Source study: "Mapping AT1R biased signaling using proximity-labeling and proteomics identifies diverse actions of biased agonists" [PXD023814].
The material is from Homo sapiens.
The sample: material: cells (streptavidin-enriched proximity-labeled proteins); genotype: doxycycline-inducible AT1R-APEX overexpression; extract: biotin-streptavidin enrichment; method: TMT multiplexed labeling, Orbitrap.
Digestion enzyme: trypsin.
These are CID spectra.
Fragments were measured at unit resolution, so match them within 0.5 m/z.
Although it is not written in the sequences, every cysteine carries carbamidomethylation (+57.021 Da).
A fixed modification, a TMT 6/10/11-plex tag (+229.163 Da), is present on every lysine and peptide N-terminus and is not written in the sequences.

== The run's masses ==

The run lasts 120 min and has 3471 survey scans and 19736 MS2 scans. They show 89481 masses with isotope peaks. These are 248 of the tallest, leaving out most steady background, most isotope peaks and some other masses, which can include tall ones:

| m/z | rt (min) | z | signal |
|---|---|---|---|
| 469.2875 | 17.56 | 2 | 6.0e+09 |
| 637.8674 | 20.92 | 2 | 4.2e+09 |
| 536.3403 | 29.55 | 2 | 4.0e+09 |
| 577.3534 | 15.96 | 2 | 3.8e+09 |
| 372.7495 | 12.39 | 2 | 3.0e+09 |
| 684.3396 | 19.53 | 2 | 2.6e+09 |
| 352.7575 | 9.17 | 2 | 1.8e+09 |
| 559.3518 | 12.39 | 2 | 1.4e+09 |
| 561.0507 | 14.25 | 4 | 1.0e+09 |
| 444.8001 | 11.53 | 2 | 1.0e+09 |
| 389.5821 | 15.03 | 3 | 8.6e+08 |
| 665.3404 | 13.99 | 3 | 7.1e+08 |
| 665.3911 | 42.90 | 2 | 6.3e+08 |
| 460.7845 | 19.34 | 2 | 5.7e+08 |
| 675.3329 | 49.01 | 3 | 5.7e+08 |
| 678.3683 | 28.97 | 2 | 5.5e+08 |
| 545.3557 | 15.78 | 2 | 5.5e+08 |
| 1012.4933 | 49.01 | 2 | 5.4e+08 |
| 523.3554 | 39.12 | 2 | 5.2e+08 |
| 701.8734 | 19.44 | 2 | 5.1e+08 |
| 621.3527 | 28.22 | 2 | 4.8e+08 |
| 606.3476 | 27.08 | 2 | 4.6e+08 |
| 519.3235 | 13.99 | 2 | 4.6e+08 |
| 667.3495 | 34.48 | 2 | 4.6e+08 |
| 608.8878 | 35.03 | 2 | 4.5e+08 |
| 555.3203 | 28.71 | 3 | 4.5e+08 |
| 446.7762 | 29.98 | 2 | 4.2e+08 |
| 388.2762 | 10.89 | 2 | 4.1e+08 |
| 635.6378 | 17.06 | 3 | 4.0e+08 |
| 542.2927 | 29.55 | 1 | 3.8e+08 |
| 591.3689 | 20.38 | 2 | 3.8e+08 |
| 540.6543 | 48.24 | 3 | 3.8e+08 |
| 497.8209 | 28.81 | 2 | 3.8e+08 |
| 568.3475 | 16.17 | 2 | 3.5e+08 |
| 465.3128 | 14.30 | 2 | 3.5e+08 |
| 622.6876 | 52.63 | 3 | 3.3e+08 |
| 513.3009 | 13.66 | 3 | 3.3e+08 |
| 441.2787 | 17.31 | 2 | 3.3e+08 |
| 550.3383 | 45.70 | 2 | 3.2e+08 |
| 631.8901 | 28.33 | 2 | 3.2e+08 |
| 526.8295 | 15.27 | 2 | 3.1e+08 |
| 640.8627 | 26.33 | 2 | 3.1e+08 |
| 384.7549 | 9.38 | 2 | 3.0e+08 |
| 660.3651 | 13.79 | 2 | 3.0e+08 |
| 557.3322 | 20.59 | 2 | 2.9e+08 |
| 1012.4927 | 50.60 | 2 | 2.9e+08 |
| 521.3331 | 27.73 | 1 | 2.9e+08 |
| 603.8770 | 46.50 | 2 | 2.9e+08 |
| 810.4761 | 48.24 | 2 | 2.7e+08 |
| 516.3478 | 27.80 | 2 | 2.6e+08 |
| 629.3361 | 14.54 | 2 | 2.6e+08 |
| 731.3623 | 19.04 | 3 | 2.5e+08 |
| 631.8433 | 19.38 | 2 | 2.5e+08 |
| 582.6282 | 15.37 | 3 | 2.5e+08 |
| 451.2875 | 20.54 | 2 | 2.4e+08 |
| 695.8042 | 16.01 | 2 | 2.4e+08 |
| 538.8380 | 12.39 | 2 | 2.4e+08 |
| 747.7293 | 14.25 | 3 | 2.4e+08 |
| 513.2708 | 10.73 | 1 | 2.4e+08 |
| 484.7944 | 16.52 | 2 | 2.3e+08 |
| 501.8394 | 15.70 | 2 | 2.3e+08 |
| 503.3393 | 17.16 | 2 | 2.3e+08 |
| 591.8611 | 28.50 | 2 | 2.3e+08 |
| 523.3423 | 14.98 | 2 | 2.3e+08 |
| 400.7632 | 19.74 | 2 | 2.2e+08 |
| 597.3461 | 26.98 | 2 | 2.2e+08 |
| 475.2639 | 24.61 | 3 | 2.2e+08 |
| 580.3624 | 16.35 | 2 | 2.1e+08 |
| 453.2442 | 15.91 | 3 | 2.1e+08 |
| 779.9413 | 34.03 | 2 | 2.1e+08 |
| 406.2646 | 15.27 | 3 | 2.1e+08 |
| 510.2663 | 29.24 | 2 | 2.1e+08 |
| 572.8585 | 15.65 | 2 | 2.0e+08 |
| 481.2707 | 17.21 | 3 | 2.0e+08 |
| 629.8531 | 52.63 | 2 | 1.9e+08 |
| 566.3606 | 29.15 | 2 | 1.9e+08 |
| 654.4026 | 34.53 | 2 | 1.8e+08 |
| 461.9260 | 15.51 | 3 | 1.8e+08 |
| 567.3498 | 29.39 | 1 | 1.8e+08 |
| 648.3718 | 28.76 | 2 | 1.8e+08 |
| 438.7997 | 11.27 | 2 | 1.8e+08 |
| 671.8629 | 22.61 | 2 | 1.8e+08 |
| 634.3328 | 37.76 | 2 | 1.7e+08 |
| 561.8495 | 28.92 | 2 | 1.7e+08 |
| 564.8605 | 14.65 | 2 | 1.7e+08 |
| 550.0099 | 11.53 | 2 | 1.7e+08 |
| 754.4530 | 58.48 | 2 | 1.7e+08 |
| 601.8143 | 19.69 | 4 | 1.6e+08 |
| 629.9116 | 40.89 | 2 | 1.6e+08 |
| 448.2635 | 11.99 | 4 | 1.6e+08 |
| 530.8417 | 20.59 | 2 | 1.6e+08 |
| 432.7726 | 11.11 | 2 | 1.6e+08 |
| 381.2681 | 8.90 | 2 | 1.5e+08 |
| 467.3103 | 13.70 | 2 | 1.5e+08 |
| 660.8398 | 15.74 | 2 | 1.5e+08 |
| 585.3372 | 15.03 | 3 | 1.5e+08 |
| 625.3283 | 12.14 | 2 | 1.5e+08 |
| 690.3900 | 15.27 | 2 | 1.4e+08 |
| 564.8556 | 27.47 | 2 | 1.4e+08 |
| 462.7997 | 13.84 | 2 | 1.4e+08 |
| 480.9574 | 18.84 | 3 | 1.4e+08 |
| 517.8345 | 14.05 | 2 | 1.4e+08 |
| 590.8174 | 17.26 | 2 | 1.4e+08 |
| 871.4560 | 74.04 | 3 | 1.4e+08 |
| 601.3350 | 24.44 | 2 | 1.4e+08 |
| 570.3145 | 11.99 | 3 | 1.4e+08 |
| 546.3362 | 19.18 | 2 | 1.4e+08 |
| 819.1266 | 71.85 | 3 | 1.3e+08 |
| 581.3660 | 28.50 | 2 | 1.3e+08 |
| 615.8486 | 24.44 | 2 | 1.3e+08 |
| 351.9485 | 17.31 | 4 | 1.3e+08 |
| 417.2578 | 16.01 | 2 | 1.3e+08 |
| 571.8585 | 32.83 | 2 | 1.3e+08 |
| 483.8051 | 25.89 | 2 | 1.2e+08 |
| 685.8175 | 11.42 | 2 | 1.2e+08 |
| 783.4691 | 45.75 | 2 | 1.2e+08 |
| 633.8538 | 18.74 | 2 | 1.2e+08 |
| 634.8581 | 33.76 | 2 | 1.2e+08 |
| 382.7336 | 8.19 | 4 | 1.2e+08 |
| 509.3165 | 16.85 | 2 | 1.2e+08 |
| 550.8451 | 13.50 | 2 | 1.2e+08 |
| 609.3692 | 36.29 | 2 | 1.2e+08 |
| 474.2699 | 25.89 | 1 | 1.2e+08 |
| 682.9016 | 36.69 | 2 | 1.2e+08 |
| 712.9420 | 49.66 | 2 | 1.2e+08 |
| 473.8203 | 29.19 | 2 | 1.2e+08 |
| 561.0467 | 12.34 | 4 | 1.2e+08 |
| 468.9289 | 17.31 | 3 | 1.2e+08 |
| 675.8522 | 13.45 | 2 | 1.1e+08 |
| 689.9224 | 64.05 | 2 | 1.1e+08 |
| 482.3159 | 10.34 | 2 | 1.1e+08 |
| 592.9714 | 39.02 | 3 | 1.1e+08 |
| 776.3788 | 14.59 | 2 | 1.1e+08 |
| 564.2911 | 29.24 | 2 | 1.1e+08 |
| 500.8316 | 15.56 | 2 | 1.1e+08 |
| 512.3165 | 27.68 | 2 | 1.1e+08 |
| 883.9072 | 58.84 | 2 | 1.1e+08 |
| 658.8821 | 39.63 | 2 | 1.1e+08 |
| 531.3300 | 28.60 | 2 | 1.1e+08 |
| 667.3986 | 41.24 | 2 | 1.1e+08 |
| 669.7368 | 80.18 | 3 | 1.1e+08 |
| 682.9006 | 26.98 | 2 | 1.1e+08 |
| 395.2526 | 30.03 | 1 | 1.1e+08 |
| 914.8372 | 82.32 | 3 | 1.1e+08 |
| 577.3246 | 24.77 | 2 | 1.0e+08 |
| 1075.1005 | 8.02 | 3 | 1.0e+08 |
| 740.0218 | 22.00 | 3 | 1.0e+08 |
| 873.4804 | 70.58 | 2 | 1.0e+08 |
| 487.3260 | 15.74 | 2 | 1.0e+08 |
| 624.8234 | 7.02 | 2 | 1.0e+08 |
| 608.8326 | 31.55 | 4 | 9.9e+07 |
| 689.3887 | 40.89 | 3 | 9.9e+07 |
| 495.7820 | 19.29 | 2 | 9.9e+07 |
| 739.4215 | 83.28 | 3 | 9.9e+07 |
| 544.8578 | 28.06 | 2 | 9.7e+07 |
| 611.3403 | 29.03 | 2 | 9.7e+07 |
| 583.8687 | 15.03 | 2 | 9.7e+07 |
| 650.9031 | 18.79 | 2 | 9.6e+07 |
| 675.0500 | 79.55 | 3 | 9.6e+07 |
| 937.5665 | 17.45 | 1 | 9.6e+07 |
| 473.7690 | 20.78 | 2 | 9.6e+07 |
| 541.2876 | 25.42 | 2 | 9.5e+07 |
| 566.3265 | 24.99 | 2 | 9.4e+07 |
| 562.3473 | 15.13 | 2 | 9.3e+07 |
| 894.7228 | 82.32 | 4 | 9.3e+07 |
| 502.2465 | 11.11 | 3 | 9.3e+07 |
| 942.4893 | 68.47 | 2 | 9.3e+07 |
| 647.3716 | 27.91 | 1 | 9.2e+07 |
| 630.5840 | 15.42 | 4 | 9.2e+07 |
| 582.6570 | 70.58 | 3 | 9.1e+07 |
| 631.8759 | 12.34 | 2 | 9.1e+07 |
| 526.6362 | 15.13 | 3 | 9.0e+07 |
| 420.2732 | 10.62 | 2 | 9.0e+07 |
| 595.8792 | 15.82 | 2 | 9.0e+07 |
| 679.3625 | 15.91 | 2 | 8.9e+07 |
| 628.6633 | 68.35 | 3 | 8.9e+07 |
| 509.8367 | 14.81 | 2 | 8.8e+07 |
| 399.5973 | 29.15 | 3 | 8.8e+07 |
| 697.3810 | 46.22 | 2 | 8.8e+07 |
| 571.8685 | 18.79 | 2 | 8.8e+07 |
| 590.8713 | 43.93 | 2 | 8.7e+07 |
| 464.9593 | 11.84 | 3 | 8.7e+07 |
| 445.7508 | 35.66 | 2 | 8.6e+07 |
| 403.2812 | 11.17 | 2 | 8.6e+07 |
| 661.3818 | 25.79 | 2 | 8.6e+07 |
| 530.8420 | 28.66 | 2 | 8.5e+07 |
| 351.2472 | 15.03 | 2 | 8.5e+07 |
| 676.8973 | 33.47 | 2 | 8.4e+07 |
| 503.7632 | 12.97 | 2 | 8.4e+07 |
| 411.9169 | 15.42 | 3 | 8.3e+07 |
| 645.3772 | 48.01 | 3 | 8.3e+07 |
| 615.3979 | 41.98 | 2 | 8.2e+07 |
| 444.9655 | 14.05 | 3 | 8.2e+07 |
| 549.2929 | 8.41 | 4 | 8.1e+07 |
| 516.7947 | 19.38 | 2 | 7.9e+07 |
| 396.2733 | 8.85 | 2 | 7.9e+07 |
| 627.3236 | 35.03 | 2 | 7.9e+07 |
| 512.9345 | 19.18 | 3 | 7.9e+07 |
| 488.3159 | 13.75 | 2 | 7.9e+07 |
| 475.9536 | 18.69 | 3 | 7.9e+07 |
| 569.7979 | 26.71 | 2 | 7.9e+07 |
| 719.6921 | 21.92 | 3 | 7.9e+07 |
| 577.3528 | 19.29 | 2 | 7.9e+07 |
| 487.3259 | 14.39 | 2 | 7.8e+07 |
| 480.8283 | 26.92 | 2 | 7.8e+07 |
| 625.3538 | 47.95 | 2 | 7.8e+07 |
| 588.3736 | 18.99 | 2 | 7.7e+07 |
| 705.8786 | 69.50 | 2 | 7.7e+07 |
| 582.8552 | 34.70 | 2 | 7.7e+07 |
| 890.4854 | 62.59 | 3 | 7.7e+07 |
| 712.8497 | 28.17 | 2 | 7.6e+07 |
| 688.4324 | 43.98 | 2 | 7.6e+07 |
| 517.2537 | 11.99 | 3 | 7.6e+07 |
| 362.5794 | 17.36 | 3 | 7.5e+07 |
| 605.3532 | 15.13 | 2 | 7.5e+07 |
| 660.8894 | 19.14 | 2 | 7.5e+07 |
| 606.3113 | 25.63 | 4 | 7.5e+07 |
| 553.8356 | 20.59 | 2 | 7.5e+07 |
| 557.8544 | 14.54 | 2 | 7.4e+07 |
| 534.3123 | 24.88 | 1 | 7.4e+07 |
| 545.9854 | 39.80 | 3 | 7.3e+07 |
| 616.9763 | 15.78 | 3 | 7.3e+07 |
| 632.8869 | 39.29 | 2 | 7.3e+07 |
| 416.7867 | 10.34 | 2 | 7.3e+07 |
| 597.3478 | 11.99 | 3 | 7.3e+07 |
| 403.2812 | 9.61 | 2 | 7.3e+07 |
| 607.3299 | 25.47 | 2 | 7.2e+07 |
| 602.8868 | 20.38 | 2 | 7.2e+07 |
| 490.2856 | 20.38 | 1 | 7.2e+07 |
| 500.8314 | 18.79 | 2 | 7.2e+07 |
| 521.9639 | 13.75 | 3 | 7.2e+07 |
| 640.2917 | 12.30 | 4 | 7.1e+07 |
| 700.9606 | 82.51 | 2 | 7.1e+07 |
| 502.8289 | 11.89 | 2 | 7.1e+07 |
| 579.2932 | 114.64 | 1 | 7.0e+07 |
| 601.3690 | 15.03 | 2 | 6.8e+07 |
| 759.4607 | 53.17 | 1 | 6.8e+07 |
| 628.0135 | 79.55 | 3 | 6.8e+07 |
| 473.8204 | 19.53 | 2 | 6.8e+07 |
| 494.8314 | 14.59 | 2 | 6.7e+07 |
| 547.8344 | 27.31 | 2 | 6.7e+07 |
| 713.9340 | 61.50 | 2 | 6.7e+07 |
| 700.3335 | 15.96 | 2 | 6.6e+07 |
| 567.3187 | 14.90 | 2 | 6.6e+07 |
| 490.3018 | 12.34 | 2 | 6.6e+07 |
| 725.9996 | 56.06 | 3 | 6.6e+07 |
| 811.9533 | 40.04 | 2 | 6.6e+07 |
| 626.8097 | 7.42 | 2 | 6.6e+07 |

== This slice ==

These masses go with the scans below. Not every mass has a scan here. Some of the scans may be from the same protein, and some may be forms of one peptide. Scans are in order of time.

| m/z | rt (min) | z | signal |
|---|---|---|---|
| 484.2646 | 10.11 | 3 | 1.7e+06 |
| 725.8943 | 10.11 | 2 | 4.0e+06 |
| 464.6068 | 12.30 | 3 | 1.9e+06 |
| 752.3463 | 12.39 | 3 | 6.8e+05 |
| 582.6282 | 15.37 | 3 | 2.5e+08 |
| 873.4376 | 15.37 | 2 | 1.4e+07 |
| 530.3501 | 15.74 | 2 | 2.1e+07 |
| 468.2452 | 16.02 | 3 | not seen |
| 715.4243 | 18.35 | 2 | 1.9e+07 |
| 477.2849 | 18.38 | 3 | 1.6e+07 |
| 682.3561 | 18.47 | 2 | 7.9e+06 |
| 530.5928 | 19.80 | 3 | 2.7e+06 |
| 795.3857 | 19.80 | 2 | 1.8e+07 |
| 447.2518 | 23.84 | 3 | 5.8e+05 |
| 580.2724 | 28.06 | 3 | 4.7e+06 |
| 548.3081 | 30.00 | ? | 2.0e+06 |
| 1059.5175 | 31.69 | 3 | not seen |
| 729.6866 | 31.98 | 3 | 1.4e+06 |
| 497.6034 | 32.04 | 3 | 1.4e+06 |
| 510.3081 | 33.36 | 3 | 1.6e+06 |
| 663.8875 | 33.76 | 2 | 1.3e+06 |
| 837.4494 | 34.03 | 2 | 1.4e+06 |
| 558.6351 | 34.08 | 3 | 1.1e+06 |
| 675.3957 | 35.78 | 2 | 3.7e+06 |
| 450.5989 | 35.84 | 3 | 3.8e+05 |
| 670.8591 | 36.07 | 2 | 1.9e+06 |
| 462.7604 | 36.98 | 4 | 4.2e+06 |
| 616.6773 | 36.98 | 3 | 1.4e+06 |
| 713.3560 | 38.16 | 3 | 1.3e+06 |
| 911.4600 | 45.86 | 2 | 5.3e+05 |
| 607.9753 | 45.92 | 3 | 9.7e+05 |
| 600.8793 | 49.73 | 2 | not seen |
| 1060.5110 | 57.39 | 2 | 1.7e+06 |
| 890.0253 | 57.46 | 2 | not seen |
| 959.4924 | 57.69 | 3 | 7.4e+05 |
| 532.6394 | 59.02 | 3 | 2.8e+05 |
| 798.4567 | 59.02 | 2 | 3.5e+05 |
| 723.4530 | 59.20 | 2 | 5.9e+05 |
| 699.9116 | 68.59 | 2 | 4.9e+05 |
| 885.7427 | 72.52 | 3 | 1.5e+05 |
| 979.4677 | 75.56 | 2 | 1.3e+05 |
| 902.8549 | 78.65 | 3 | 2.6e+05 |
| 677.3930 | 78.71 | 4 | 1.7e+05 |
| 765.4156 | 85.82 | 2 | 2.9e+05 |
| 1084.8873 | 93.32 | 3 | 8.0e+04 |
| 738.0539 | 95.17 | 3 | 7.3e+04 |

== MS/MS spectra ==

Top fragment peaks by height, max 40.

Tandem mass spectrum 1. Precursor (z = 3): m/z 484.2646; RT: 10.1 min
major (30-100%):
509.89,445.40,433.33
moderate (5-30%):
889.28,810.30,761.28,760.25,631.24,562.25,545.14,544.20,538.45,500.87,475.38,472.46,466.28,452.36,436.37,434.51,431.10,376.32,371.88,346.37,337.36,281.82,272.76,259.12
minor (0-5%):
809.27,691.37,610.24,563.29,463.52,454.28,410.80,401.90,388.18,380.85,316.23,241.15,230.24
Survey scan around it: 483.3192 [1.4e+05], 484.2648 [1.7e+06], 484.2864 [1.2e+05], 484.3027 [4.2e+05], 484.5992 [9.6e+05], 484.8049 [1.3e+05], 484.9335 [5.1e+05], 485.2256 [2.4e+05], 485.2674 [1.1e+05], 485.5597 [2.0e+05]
ID: SQVSEEEGK
Confidence in the match: high, 99%
Source protein: Protein 4.1 (EPB41, P11171)
Peak assignments: b3++ or y3-H2O++ 272.76 | y3++ 281.82 | b4++ 316.23 | y4++ 346.37 | b5-H2O++ 371.88 | y1 376.32 | b5++ 380.85 | y5++ 410.80 | y2 433.33 | y2 13C 434.51 | b6-H2O++ 436.37 | b6++ 445.40 | y6++ 454.28 | b7-H2O++ 500.87 | b7++ 509.89 | b8++ 538.45 | b3 544.20 | y3 562.25 | y3 13C 563.29 | b4 631.24 | y4 691.37 | b5 760.25 | b5 13C 761.28 | b6 889.28

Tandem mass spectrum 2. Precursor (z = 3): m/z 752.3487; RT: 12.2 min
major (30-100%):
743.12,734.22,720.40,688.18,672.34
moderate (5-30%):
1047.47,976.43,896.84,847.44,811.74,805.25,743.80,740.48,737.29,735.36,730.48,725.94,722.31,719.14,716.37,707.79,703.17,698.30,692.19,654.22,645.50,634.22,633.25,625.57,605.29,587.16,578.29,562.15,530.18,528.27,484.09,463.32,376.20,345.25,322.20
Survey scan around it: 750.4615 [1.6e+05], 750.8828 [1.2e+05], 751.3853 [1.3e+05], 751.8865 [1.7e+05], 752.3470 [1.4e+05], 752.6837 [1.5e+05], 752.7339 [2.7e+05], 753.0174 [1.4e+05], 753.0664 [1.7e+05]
ID: EYSQHN(deam)GEDCGDAVSK
Confidence in the match: fairly high, 90%
Source protein: Calmodulin-regulated spectrin-associated protein 1 (CAMSAP1, Q5T5Y3)
Peak assignments: y1 376.20 | y2 463.32 | y3 562.15 | y9++ 605.29 | y4 633.25 | y4 13C 634.22 | b9++ 645.50 | b4-H2O 719.14 | b10++ 725.94 | b4 737.29 | y6 805.25 | b12++ 811.74 | b13++ 847.44 | b14++ 896.84

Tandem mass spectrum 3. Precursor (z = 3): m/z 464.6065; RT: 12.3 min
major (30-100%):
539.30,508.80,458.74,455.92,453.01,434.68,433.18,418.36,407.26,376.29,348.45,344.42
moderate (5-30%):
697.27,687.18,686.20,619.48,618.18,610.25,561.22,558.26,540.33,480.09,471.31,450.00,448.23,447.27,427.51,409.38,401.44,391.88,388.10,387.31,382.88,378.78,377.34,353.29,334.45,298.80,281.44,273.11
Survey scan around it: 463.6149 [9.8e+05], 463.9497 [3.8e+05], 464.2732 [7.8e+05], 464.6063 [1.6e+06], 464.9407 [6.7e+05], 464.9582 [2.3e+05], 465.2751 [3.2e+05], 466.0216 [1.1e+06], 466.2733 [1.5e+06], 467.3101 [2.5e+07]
ID: SHAAVSAYK
Confidence in the match: high, 99%
Source protein: Peptidyl-tRNA hydrolase 2, mitochondrial (PTRH2, Q9Y3E5)
Peak assignments: b4++ 298.80 | b5++ 348.45 | y1 376.29 | y1 13C 377.34 | b6++ 391.88 | b7-H2O++ 418.36 | b7++ 427.51 | y6++ 434.68 | prec-H2O+++ 458.74 | b8++ 508.80 | y2 539.30 | y2 13C 540.33 | y3 610.25 | y4 697.27

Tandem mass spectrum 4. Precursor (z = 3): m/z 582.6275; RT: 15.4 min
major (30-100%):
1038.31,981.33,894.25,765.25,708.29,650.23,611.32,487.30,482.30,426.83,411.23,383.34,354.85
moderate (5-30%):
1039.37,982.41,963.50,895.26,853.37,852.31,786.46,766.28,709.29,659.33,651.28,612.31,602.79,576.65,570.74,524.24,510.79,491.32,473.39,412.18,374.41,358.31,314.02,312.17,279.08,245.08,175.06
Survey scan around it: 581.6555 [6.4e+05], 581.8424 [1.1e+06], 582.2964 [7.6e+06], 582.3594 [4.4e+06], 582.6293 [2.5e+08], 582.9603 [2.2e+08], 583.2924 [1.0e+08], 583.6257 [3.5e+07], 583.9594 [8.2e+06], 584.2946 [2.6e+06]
ID: QEYDESGPSIVHR
Confidence in the match: high, 99%
Source protein: Actin, cytoplasmic 2 (ACTG1, P63261) (or a close relative)
Peak assignments: y1 175.06 | y2 312.17 | y6++ 354.85 | b1 358.31 | y7++ 383.34 | y3 411.23 | y3 13C 412.18 | y8++ 426.83 | b6-H2O++ or y9-H2O++ 482.30 | b2 487.30 | y9++ or b6++ 491.32 | b7-H2O++ 510.79 | y4 524.24 | prec-H2O+++ 576.65 | b9-H2O++ 602.79 | y5 611.32 | y5 13C 612.31 | b3 650.23 | b3 13C 651.28 | b10-H2O++ 659.33 | y6 708.29 | y6 13C 709.29 | b4 or y7 765.25 | b12++ 786.46 | y8 852.31 | y8 13C 853.37 | b5 894.25 | b5 13C 895.26 | y9 or b6 981.33 | b7 1038.31 | b7 13C 1039.37

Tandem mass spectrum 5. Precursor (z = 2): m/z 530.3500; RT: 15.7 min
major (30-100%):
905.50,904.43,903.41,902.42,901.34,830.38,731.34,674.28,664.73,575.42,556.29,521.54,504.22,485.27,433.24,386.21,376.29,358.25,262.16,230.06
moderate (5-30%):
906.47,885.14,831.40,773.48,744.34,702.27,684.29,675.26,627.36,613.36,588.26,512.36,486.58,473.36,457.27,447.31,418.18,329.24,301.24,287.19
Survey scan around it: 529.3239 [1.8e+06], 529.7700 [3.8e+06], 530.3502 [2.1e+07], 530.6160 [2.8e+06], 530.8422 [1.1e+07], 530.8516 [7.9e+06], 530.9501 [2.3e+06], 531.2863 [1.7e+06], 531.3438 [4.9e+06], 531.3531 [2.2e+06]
ID: GVVAAGK
Confidence in the match: high, 99%
Source protein: MAGUK p55 subfamily member 2 (MPP2, Q14168)
Peak assignments: b1 287.19 | a2 358.25 | y1 376.29 | b2 386.21 | y2 433.24 | a3 457.27 | b3 485.27 | y3 504.22 | prec-H2O++ 521.54 | b4 556.29 | y4 575.42 | b5 627.36 | y5 674.28 | y5 13C 675.26 | b6 684.29 | y6 773.48

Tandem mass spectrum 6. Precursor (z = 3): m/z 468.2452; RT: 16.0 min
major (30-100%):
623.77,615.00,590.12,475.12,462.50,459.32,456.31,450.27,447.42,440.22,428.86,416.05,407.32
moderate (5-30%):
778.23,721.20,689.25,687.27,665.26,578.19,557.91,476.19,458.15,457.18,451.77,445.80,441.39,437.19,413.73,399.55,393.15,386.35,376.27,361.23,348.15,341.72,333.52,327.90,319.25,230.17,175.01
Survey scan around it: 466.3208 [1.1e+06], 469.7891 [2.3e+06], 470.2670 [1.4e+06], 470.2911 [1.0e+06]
ID: RAPQMDWNR
Confidence in the match: high, 99%
Source protein: Na(+)/H(+) exchange regulatory cofactor NHE-RF2 (NHERF2, Q15599)
Peak assignments: y1 175.01 | b4++ 341.72 | y5++ 361.23 | b5++ 407.32 | b2-NH3 440.22 | b2-NH3 13C 441.39 | prec-H2O+++ 462.50 | y3 475.12 | y3 13C 476.19 | b7++ 557.91 | y4 590.12 | b8++ 615.00 | y5 721.20

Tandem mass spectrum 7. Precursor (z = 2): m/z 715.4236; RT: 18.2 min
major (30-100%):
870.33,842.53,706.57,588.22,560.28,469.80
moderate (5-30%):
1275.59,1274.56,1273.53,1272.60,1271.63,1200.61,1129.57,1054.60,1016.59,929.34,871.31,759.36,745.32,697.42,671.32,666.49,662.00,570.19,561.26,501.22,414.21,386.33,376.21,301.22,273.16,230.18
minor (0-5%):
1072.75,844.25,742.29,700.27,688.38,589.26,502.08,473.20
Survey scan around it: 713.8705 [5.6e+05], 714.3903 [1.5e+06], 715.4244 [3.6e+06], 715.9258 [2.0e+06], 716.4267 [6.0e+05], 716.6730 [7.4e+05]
ID: ALSSPGQPSK
Confidence in the match: high, 99%
Source protein: Mothers against decapentaplegic homolog 5 (SMAD5, Q99717)
Peak assignments: a1 273.16 | b1 301.22 | y1 376.21 | a2 386.33 | b2 414.21 | a3 473.20 | b3 501.22 | b3 13C 502.08 | y3 560.28 | y3 13C 561.26 | b4-H2O 570.19 | b4 588.22 | b4 13C 589.26 | y4-NH3 671.32 | y4 688.38 | prec-H2O++ 706.57 | b6 742.29 | y5 745.32 | y6 842.53 | b7 870.33 | b7 13C 871.31 | y7 929.34 | y8 1016.59 | b9 1054.60 | y9 1129.57

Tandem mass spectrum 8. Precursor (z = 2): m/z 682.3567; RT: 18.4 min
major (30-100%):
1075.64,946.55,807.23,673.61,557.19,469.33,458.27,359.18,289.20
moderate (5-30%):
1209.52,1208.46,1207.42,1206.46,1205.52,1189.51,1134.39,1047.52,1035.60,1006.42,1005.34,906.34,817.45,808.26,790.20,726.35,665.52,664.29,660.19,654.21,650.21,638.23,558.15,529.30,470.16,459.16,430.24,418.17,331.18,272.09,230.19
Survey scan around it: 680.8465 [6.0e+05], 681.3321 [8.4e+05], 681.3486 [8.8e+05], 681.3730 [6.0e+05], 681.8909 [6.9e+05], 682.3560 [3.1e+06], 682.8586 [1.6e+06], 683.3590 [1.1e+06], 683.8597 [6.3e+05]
ID: EVVPYEENR
Confidence in the match: high, 99%
Source protein: Tyrosine-protein phosphatase non-receptor type 14 (PTPN14, Q15678)
Peak assignments: y2-NH3 272.09 | y2 289.20 | a1 331.18 | b1 359.18 | y3 418.17 | a2 430.24 | b2 458.27 | b2 13C 459.16 | a3 529.30 | b3 557.19 | b3 13C 558.15 | b4 654.21 | prec-H2O++ 673.61 | y6-NH3 790.20 | y6 807.23 | y6 13C 808.26 | b5 817.45 | y7 906.34 | b6 946.55 | y8 1005.34 | y8 13C 1006.42 | a7 1047.52 | b7 1075.64 | b8 1189.51

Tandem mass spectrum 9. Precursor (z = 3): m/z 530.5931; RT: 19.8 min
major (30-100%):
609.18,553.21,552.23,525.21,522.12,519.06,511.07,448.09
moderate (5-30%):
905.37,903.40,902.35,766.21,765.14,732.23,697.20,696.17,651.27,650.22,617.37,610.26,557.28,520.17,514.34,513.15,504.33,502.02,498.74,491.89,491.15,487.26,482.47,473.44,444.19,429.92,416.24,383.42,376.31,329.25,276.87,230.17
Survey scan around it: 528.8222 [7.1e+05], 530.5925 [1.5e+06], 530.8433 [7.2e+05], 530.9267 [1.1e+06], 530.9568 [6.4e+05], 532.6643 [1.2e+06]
Compared with scan 4, the neutral mass is about 156.10 Da lighter. Recurring here: scan 4's b2 and b3. Moved by the same mass: that scan's y6 to 552.23 (y5 here), y8 to 696.17 (y7 here).
ID: QEYDESGPSIVH
Confidence in the match: high, 99%
Source protein: Actin, cytoplasmic 2 (ACTG1, P63261) (or a close relative)
Peak assignments: b2 487.26 | b6++ 491.15 | y5 552.23 | y6 609.18 | b3 650.22 | y7 696.17 | b4 765.14

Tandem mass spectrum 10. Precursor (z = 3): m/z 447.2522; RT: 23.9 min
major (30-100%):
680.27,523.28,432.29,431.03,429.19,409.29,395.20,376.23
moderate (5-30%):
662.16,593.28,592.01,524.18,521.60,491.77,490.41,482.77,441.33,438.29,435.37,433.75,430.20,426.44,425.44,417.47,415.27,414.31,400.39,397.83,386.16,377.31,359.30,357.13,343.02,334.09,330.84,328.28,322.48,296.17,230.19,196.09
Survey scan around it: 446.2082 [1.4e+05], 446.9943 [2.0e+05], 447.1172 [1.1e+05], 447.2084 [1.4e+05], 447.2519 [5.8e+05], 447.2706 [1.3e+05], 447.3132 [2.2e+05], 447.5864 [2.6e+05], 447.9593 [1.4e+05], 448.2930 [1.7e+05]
ID: EFSSHFK
Confidence in the match: high, 98%
Source protein: F-box only protein 30 (FBXO30, Q8TB52)
Peak assignments: y3++ 330.84 | y1 376.23 | y1 13C 377.31 | b5-H2O++ 400.39 | b5++ 409.29 | prec-H2O+++ 441.33 | y6++ 491.77 | y2 523.28 | y2 13C 524.18 | b3 593.28 | b4 680.27

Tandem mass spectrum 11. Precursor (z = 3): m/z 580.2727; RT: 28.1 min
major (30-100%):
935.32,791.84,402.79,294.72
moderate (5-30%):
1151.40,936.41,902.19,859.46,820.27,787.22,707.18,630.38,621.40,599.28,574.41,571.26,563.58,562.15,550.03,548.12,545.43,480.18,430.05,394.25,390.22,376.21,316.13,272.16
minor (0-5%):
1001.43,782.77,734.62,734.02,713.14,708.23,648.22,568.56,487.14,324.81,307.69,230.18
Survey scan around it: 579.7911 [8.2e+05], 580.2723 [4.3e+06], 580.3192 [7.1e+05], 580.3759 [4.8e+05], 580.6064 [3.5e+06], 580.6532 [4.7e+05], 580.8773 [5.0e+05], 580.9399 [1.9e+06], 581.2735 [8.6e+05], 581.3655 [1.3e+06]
ID: CWMIDSECRPR
Confidence in the match: high, 99%
Source protein: Receptor tyrosine-protein kinase erbB-2 (ERBB2, P04626)
Peak assignments: y2 272.16 | y4++ 294.72 | b1 390.22 | y6++ 402.79 | a2 548.12 | y4-NH3 571.26 | b3 707.18 | b3 13C 708.23 | b10++ 782.77 | y6-NH3 787.22 | b4 820.27 | b5 935.32 | b5 13C 936.41 | b7 1151.40

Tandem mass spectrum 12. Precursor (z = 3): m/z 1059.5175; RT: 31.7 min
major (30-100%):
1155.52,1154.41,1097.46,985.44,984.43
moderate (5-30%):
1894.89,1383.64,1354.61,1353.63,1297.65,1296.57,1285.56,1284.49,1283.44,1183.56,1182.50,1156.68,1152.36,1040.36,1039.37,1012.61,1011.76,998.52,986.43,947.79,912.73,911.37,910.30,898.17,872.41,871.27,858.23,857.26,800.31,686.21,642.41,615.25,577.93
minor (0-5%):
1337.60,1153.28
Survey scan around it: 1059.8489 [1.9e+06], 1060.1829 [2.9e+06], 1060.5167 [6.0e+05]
ID: QEQAGQLPTGGGPSQEVEPAEGPEEAAAGR
Confidence in the match: fairly high, 90%
Source protein: Piezo-type mechanosensitive ion channel component 1 (PIEZO1, Q92508)
Peak assignments: y12++ 577.93 | b3 615.25 | y13++ 642.41 | b4 686.21 | y8 800.31 | y9 857.26 | y9 13C 858.23 | b6 871.27 | b6 13C 872.41 | b16++ 898.17 | y18++ 912.73 | b17++ 947.79 | b7 984.43 | b7 13C 985.44 | b18++ 1011.76 | y11-H2O or y22-H2O++ 1039.37 | y23++ 1097.46 | y12 1154.41 | y12 13C 1155.52 | b9 1182.50 | b9 13C 1183.56 | y13 1283.44 | y13 13C 1284.49 | b11 1296.57 | b11 13C 1297.65 | b12 1353.63 | b12 13C 1354.61

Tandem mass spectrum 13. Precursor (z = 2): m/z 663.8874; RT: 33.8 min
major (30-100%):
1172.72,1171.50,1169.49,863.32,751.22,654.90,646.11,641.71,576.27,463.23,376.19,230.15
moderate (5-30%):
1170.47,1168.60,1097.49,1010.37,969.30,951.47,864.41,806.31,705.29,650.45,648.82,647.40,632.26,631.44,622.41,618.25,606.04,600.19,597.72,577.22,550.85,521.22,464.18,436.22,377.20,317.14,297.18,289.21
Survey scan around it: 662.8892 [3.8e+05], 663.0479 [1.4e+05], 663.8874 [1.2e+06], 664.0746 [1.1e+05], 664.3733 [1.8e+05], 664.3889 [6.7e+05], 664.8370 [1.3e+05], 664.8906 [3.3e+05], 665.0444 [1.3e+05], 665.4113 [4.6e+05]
ID: SFGTELSK
Confidence in the match: high, 99%
Source protein: V-type proton ATPase subunit d 1 (ATP6V0D1, P61421) (or a close relative)
Peak assignments: a1 289.21 | b1 317.14 | y1 376.19 | y1 13C 377.20 | a2 436.22 | y2 463.23 | b2 464.18 | b3 521.22 | y3 576.27 | y3 13C 577.22 | b4 622.41 | prec-H2O++ 654.90 | y4 705.29 | b5 751.22 | y5 806.31 | y6 863.32 | b6 864.41 | b7 951.47 | y7 1010.37

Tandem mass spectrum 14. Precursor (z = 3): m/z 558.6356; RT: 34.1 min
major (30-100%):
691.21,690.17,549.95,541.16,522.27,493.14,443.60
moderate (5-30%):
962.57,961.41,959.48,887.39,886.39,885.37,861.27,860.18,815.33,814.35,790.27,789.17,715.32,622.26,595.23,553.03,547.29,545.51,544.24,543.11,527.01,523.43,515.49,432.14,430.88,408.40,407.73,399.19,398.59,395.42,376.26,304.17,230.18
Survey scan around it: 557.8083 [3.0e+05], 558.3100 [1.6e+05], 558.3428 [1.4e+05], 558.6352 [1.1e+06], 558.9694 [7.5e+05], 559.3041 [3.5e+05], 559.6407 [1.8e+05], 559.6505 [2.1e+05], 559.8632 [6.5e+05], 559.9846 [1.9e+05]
ID: AIVDSVAVEEQER
Confidence in the match: high, 99%
Source protein: Protein EFR3 homolog B (EFR3B, Q9Y2G0)
Peak assignments: y2 304.17 | y6++ 395.42 | b6-H2O++ 398.59 | b6++ 407.73 | y7++ 430.88 | y3 432.14 | b7++ 443.60 | b8++ 493.14 | y4-H2O 543.11 | y5 690.17 | b5 715.32 | y6 789.17 | b6 814.35 | y7 860.18 | b7 885.37 | y8 959.48

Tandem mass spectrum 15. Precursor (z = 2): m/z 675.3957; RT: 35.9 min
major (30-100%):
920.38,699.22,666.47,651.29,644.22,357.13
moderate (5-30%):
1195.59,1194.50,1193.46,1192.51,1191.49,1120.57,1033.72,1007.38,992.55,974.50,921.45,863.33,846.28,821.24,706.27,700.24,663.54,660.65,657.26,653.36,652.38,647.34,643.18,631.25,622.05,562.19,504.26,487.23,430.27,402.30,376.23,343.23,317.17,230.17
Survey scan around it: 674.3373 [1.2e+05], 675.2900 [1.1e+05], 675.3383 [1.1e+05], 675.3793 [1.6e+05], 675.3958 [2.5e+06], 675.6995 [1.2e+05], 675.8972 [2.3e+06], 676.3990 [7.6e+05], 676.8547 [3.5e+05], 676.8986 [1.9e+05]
ID: SIGPDFQK
Confidence in the match: high, 99%
Source protein: Calponin-2 (CNN2, Q99439)
Peak assignments: b1 317.17 | y1 376.23 | a2 402.30 | b2 430.27 | b3 487.23 | y2 504.26 | y3 651.29 | y3 13C 652.38 | prec-H2O++ 666.47 | b5 699.22 | b5 13C 700.24 | y5 863.33 | y6 920.38 | y6 13C 921.45 | b7 974.50

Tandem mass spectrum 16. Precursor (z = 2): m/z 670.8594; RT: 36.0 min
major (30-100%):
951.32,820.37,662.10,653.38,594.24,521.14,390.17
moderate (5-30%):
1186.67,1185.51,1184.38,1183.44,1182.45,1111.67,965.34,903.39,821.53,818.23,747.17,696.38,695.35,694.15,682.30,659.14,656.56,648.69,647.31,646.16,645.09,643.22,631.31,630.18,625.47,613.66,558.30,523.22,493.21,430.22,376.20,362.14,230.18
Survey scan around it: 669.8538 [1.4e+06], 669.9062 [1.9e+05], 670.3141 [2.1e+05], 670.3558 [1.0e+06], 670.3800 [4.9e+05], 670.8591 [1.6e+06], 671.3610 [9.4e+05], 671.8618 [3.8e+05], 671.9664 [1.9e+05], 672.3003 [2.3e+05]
ID: CMPEAFK
Confidence in the match: high, 99%
Source protein: Ubiquitin carboxyl-terminal hydrolase 24 (USP24, Q9UPU5)
Peak assignments: a1 362.14 | y1 376.20 | b1 390.17 | a2 493.21 | b2 521.14 | y2 523.22 | y3 594.24 | prec-H2O++ 662.10 | b4 747.17 | b5 818.23 | y5 820.37 | y5 13C 821.53 | y6 951.32 | b6 965.34

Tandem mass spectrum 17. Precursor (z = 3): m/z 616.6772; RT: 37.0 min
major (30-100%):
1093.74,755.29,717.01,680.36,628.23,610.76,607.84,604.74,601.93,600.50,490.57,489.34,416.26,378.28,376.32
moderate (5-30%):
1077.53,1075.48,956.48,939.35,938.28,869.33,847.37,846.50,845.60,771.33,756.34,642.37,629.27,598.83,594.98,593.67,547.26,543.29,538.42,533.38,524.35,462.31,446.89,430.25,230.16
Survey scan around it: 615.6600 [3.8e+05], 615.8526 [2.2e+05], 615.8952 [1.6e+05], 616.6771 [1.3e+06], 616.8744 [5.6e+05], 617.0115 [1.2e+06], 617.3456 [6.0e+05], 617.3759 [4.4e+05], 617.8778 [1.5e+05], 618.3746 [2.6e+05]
ID: WPDLQSHHELK
Confidence in the match: high, 99%
Source protein: Mothers against decapentaplegic homolog 5 (SMAD5, Q99717) (or a close relative)
Peak assignments: y1 376.32 | y4++ 378.28 | b1 416.26 | y5++ 446.89 | y2 489.34 | b7-H2O++ 538.42 | b7++ 547.26 | b3 628.23 | b3 13C 629.27 | b9++ 680.36 | y10++ 717.01 | y4 755.29 | y4 13C 756.34 | b5 869.33 | b6 956.48 | b7-H2O 1075.48 | b7 1093.74

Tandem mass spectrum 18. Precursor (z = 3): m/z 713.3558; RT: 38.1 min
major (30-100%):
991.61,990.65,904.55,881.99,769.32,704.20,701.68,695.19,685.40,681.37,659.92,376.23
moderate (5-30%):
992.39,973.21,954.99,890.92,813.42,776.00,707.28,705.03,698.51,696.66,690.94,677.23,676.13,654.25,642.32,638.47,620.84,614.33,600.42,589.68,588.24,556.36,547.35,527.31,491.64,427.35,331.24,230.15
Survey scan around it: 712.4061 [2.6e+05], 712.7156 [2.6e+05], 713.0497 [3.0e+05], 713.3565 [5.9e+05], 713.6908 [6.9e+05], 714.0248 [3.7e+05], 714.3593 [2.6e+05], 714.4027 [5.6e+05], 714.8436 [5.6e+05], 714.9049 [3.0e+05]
ID: TPLLDEEEEENPDK + a sodium ion in place of a proton (+21.982 Da) (site open)
Confidence in the match: fairly high, 90%
Source protein: Plasma membrane calcium-transporting ATPase 4 (ATP2B4, P23634)
Peak assignments: b1 331.24 | y1 376.23 | y6++ 491.64 | y7-H2O++ 547.35 | y7++ 556.36 | y3 588.24 | y8++ 620.84 | b4 or b9++ 654.25 | y9++ 685.40 | prec-H2O+++ 707.28 | b5 769.32 | b11++ 776.00 | y5-H2O 813.42 | b13++ 881.99 | y13++ 904.55

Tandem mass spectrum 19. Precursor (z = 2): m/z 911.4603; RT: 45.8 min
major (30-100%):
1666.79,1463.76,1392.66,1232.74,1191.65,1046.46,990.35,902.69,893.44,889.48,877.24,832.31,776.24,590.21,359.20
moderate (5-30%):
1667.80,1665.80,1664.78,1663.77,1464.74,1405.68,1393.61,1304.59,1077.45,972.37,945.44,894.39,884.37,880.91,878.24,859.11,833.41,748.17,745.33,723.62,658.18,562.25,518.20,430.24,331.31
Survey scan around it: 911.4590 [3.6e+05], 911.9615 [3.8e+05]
ID: EACWTISNITAGNR
Confidence in the match: high, 99%
Source protein: Importin subunit alpha-7 (KPNA6, O60684) (or a close relative)
Peak assignments: a1 331.31 | b1 359.20 | b2 430.24 | y5 518.20 | a3 562.25 | b3 590.21 | y7 745.33 | a4 748.17 | b4 776.24 | y8 832.31 | y8 13C 833.41 | b5 877.24 | b5 13C 878.24 | prec-H2O++ 902.69 | y9 945.44 | b6-H2O 972.37 | b6 990.35 | y10 1046.46 | b7 1077.45 | b8 1191.65 | y11 1232.74 | b9 1304.59 | y12 1392.66 | y12 13C 1393.61 | b10 1405.68 | y13 1463.76 | y13 13C 1464.74

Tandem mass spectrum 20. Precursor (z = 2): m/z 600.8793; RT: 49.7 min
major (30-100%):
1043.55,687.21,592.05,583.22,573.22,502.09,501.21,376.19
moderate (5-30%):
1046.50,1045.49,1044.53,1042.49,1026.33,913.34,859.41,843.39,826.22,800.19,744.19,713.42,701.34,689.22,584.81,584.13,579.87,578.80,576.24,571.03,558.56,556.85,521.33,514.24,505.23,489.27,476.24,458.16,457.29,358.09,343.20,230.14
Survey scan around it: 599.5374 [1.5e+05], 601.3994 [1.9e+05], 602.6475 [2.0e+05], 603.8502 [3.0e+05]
ID: QVTELLLR
Confidence in the match: high, 99%
Source protein: Poly [ADP-ribose] polymerase tankyrase-1 (TNKS, O95271)
Peak assignments: b1 358.09 | y4 514.24 | prec-H2O++ 592.05 | b4 687.21 | y6 744.19 | b5 800.19 | y7 843.39 | b6 913.34 | b7 1026.33

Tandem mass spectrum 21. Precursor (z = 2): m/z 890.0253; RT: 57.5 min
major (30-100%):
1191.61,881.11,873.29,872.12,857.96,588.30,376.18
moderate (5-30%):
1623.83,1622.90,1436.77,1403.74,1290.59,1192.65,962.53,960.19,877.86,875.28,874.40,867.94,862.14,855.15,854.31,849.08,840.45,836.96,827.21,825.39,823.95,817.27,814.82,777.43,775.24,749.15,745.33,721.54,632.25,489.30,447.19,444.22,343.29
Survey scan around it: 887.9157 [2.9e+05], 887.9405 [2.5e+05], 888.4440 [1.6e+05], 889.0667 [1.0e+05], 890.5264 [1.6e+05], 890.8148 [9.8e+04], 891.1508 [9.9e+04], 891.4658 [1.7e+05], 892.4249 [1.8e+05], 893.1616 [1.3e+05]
ID: LTYNQINDVIK
Confidence in the match: high, 99%
Source protein: SKA complex subunit 1 (SKA1, Q96BD8)
Peak assignments: b1 343.29 | y1 376.18 | b2 444.22 | y2 489.30 | y3 588.30 | b4 721.54 | y5 817.27 | prec-H2O++ 881.11 | b6 962.53 | b8 1191.61 | b8 13C 1192.65 | b9 1290.59 | b10 1403.74 | y10 1436.77

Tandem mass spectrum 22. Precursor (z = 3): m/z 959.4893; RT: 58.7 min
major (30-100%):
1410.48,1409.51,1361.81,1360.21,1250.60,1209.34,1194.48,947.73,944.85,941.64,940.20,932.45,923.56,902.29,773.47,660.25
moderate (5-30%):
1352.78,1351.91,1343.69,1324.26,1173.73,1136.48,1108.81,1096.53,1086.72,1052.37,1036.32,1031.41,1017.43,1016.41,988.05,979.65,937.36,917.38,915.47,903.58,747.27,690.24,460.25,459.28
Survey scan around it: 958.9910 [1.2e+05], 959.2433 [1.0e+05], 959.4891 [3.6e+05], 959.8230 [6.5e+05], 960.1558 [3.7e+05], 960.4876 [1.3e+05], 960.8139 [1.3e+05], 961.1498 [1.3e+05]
ID: TEAESWYQTKYEELQQTAGR
Confidence in the match: high, 99%
Source protein: Keratin, type II cytoskeletal 5 (KRT5, P13647) (or a close relative), a common contaminant
Peak assignments: y6 or b4 660.25 | b5 747.27 | y7 773.47 | y8 902.29 | b11++ 923.56 | b12++ 988.05 | y9 1031.41 | b13++ 1052.37 | b7 1096.53 | y16++ or b14++ 1108.81 | y17++ 1173.73 | y10 1194.48 | y18++ 1209.34 | b19++ 1351.91

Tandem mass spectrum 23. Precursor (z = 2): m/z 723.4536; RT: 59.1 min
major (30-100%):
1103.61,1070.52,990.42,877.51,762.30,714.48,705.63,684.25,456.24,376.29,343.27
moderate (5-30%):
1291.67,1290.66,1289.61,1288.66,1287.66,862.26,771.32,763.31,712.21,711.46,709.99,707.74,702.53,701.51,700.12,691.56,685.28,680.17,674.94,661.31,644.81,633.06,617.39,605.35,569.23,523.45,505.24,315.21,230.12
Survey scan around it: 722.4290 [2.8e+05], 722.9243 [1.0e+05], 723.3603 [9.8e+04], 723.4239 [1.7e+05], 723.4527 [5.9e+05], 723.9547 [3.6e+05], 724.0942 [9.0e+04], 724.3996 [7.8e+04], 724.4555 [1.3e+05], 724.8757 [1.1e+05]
ID: ILLDSGLEK
Confidence in the match: high, 99%
Source protein: Kinesin-like protein KIF14 (KIF14, Q15058)
Peak assignments: a1 315.21 | b1 343.27 | y1 376.29 | b2 456.24 | y2 505.24 | b3 569.23 | b4 684.25 | b4 13C 685.28 | prec-H2O++ 714.48 | y5 762.30 | y5 13C 763.31 | b5 771.32 | y6 877.51 | y7 990.42 | b8 1070.52 | y8 1103.61

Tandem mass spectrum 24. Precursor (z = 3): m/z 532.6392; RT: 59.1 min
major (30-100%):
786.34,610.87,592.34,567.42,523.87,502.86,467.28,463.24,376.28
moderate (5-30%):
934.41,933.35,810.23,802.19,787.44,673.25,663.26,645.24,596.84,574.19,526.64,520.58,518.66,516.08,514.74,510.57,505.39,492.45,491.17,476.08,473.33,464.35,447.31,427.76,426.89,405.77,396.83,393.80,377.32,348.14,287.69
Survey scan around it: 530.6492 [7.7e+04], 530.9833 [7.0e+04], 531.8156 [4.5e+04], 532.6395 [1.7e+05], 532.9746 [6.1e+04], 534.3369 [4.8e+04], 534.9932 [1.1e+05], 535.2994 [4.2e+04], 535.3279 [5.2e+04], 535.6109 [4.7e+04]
ID: SLENIFAESK
Confidence in the match: high, 99%
Source protein: Kinesin-like protein KIF14 (KIF14, Q15058)
Peak assignments: y1 376.28 | y1 13C 377.32 | b5++ 393.80 | y5-H2O++ 396.83 | y5++ 405.77 | y2 463.24 | y2 13C 464.35 | b6++ 467.28 | b7++ 502.86 | prec-H2O+++ 526.64 | b8++ 567.42 | y3-H2O 574.19 | y3 592.34 | b9++ 610.87 | y4-H2O or a4 645.24 | y4 663.26 | b4 673.25 | b5 786.34 | b5 13C 787.44 | y5 810.23 | b6 933.35 | b6 13C 934.41

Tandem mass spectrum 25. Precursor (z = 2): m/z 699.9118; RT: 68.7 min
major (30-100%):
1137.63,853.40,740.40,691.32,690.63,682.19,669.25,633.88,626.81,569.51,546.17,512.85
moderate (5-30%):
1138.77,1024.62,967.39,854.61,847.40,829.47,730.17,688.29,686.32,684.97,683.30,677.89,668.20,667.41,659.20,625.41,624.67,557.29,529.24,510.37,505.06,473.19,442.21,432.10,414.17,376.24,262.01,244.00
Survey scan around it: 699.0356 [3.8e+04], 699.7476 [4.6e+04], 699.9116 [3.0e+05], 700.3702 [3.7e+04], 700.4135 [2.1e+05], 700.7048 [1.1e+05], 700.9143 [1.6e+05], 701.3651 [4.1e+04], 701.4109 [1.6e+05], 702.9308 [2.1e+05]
ID: IVQVALNGLEN
Confidence in the match: high, 99%
Source protein: Importin subunit alpha-7 (KPNA6, O60684) (or a close relative)
Peak assignments: y2-H2O 244.00 | y2 262.01 | a2 414.17 | y4 432.10 | b2 442.21 | y5 546.17 | y6 659.20 | b4 669.25 | prec-H2O++ 690.63 | y7 730.17 | b5 740.40 | y8 829.47 | b6 853.40 | b7 967.39 | b8 1024.62 | b9 1137.63 | b9 13C 1138.77

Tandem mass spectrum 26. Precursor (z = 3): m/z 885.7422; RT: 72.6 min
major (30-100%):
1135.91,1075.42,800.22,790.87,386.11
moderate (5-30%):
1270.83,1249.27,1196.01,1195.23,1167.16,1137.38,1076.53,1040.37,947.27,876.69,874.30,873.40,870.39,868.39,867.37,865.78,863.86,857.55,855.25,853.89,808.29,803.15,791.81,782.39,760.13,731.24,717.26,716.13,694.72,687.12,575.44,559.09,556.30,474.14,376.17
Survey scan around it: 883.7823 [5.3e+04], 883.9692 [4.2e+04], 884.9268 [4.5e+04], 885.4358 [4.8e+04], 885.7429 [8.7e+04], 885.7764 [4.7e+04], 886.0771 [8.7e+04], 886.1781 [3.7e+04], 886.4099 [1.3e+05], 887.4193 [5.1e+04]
ID: CPEALFQPSFLGM(ox)ESCGIHET
Confidence in the match: fairly high, 90%
Source protein: Actin, cytoplasmic 2 (ACTG1, P63261) (or a close relative)
Peak assignments: y3 386.11 | b4 687.12 | b10-H2O++ 694.72 | y6 716.13 | y6 13C 717.26 | b11++ 760.13 | y14++ 790.87 | b5 800.22 | y7 803.15 | y15++ 855.25 | b6 947.27 | b7 1075.42 | b7 13C 1076.53 | b18++ 1135.91 | y11 1249.27

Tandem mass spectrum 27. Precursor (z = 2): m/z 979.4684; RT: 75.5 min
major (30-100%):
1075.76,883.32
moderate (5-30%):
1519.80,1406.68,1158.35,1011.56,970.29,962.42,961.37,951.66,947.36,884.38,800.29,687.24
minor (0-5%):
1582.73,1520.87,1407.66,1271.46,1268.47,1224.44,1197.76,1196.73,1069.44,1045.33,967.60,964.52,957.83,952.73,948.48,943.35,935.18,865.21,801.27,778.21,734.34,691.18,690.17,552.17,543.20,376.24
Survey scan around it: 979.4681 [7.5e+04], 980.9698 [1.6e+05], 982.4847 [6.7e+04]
Compared with scan 26, the neutral mass is about 697.28 Da lighter. The peaks in common include scan 26's b4, b5, b6 and b7. Shifted by that mass: that scan's y11 to 552.17 (y5 here).
ID: CPEALFQPSFLGM(ox)ES
Confidence in the match: fairly high, 90%
Source protein: Actin, cytoplasmic 2 (ACTG1, P63261) (or a close relative)
Peak assignments: y5 552.17 | b4 687.24 | b5 800.29 | b5 13C 801.27 | y8-H2O 865.21 | y8 883.32 | y8 13C 884.38 | b6 947.36 | b6 13C 948.48 | y9 1011.56 | b7 1075.76 | y10 1158.35 | y11 1271.46 | b10 1406.68 | b10 13C 1407.66 | b11 1519.80 | b11 13C 1520.87

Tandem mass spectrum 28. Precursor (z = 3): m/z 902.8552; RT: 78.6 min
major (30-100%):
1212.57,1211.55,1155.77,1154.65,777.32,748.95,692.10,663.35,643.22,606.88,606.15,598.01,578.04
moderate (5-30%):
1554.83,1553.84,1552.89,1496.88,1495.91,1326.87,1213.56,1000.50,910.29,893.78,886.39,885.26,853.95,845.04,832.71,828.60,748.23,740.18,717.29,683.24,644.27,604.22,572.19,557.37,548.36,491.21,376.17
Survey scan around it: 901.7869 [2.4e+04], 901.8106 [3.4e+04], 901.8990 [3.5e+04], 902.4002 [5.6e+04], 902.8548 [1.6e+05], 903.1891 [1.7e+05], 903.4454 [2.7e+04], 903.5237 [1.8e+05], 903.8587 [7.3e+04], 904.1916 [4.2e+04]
ID: TQIAPGSQTVLGIGPGPADLIDK
Confidence in the match: high, 99%
Source protein: Peptidyl-tRNA hydrolase 2, mitochondrial (PTRH2, Q9Y3E5)
Peak assignments: y1 376.17 | y2 491.21 | b9++ 557.37 | b3 572.19 | y9++ 578.04 | y3 604.22 | y10++ 606.15 | b4 643.22 | b4 13C 644.27 | b11++ or y11++ 663.35 | b12++ 692.10 | y4 717.29 | b5 740.18 | y13++ or b13++ 748.23 | b14++ 777.32 | b16-H2O++ 845.04 | b16++ 853.95 | y7 1000.50 | y9 1154.65 | y10 1211.55 | b10 1212.57 | b10 13C 1213.56 | b13 1495.91 | b14 1552.89

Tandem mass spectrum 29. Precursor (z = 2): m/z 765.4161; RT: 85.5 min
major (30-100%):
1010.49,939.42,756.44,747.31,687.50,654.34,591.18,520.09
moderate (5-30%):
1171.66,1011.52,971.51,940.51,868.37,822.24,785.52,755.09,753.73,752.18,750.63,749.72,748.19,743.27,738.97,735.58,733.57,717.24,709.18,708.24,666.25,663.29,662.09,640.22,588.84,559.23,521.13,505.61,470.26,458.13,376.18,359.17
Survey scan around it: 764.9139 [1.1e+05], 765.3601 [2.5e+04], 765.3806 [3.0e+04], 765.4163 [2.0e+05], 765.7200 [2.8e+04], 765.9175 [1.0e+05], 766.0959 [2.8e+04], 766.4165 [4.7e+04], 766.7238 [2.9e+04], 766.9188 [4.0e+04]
ID: ESLPVIAAPSMW
Confidence in the match: high, 99%
Source protein: Golgi resident protein GCP60 (ACBD3, Q9H3P7)
Peak assignments: b1 359.17 | y4 520.09 | y4 13C 521.13 | b3 559.23 | y5 591.18 | y6 662.09 | prec-H2O++ 756.44 | b6 868.37 | b7 939.42 | b7 13C 940.51 | y9 971.51 | b8 1010.49 | b8 13C 1011.52

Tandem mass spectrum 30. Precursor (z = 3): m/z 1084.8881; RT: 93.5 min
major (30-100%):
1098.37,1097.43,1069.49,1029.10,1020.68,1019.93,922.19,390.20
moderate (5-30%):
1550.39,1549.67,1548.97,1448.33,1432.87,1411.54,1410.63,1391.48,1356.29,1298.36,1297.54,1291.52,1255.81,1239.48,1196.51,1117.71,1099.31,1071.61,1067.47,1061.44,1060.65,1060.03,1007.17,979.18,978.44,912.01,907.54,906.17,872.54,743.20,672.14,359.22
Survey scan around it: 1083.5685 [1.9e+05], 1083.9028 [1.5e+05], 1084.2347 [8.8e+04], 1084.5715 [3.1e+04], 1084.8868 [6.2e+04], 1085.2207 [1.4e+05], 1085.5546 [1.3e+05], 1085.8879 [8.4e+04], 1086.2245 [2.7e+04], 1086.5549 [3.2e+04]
ID: no peptide assigned

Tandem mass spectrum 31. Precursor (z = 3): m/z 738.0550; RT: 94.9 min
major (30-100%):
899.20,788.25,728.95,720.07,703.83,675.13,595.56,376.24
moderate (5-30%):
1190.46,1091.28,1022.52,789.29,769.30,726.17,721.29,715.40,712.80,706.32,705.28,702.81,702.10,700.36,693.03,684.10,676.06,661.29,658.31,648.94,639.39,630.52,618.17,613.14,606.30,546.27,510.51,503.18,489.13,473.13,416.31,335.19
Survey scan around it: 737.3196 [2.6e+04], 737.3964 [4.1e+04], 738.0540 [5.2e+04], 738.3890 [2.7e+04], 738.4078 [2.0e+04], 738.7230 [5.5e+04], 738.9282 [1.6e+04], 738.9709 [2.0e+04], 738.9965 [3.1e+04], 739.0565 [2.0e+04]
ID: FGEITNEAVSFLGDSLQR
Confidence in the match: high, 99%
Source protein: Protein furry homolog-like (FRYL, O94915)
Peak assignments: y4 503.18 | b9++ 595.56 | y5 618.17 | b10++ 639.39 | b4-H2O or y6-NH3 658.31 | y12++ 661.29 | y6 675.13 | y6 13C 676.06 | b11-H2O++ 703.83 | b11++ 712.80 | b12++ or y14++ 769.30 | y7 788.25 | y7 13C 789.29 | b15++ 899.20 | y9 1022.52 | b8 1091.28 | b9 1190.46

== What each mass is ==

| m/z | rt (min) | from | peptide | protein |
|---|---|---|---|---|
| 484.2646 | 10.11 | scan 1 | SQVSEEEGK | EPB41 |
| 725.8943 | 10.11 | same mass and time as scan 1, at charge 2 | SQVSEEEGK | EPB41 |
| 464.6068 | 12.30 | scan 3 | SHAAVSAYK | PTRH2 |
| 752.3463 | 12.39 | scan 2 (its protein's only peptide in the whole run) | EYSQHN(deam)GEDCGDAVSK | CAMSAP1 (rests on one peptide) |
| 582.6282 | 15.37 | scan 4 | QEYDESGPSIVHR | ACTG1 (or a close relative) |
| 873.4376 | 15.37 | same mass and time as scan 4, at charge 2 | QEYDESGPSIVHR | ACTG1 (or a close relative) |
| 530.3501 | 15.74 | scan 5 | GVVAAGK | MPP2 |
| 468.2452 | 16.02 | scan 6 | RAPQMDWNR | NHERF2 |
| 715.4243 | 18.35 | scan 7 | ALSSPGQPSK | SMAD5 |
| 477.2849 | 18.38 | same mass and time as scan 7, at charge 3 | ALSSPGQPSK | SMAD5 |
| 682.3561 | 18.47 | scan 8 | EVVPYEENR | PTPN14 |
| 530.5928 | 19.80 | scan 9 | QEYDESGPSIVH | ACTG1 (or a close relative) |
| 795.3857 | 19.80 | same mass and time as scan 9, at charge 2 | QEYDESGPSIVH | ACTG1 (or a close relative) |
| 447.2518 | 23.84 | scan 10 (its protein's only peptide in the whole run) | EFSSHFK | FBXO30 (rests on one peptide) |
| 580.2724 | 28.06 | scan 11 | CWMIDSECRPR | ERBB2 |
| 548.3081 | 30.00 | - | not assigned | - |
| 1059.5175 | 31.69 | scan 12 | QEQAGQLPTGGGPSQEVEPAEGPEEAAAGR | PIEZO1 |
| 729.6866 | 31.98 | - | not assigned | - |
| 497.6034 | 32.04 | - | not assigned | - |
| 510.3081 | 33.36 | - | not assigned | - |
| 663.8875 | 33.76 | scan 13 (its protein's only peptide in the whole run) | SFGTELSK | ATP6V0D1 (or a close relative) (rests on one peptide) |
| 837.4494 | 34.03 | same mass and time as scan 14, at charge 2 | AIVDSVAVEEQER | EFR3B |
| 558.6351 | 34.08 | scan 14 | AIVDSVAVEEQER | EFR3B |
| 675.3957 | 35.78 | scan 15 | SIGPDFQK | CNN2 |
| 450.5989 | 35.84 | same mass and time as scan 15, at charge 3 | SIGPDFQK | CNN2 |
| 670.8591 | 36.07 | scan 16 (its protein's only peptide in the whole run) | CMPEAFK | USP24 (rests on one peptide) |
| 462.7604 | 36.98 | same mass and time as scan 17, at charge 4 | WPDLQSHHELK | SMAD5 (or a close relative) |
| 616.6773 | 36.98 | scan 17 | WPDLQSHHELK | SMAD5 (or a close relative) |
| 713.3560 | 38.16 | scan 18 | TPLLDEEEEENPDK plus a sodium ion in place of a proton (+21.982 Da), site not determined | ATP2B4 |
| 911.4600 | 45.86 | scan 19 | EACWTISNITAGNR | KPNA6 (or a close relative) |
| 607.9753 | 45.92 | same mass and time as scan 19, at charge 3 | EACWTISNITAGNR | KPNA6 (or a close relative) |
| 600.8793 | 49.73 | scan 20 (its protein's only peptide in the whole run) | QVTELLLR | TNKS (rests on one peptide) |
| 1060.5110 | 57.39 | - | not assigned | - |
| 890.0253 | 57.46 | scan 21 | LTYNQINDVIK | SKA1 |
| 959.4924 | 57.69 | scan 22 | TEAESWYQTKYEELQQTAGR | KRT5 (or a close relative), a contaminant |
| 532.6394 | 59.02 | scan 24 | SLENIFAESK | KIF14 |
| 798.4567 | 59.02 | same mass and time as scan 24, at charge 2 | SLENIFAESK | KIF14 |
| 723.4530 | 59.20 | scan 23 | ILLDSGLEK | KIF14 |
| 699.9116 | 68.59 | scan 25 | IVQVALNGLEN | KPNA6 (or a close relative) |
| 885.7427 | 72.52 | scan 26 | CPEALFQPSFLGM(ox)ESCGIHET | ACTG1 (or a close relative) |
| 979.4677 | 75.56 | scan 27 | CPEALFQPSFLGM(ox)ES | ACTG1 (or a close relative) |
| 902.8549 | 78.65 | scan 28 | TQIAPGSQTVLGIGPGPADLIDK | PTRH2 |
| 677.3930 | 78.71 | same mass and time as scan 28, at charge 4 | TQIAPGSQTVLGIGPGPADLIDK | PTRH2 |
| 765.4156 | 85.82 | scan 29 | ESLPVIAAPSMW | ACBD3 |
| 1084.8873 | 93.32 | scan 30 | not assigned | - |
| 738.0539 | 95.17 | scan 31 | FGEITNEAVSFLGDSLQR | FRYL |

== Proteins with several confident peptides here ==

- Scans 3 and 28: 2 peptides of Peptidyl-tRNA hydrolase 2, mitochondrial (PTRH2, Q9Y3E5). These scans cover residues 87-95 and 149-171 of its 179 residues.
- Scans 4, 9, 26 and 27: 4 peptides of Actin, cytoplasmic 2 (ACTG1, P63261). These scans cover residues 257-277 and 360-372 of its 375 residues. Each could also come from a close relative.
- Scans 7 and 17: 2 peptides of Mothers against decapentaplegic homolog 5 (SMAD5, Q99717). These scans cover residues 55-64 and 95-105 of its 465 residues. 1 of the peptides could also come from a close relative.
- Scans 19 and 25: 2 peptides of Importin subunit alpha-7 (KPNA6, O60684). These scans cover residues 355-368 and 437-447 of its 536 residues. Each could also come from a close relative.
- Scans 23 and 24: 2 peptides of Kinesin-like protein KIF14 (KIF14, Q15058). These scans cover residues 1427-1435 and 1466-1475 of its 1648 residues.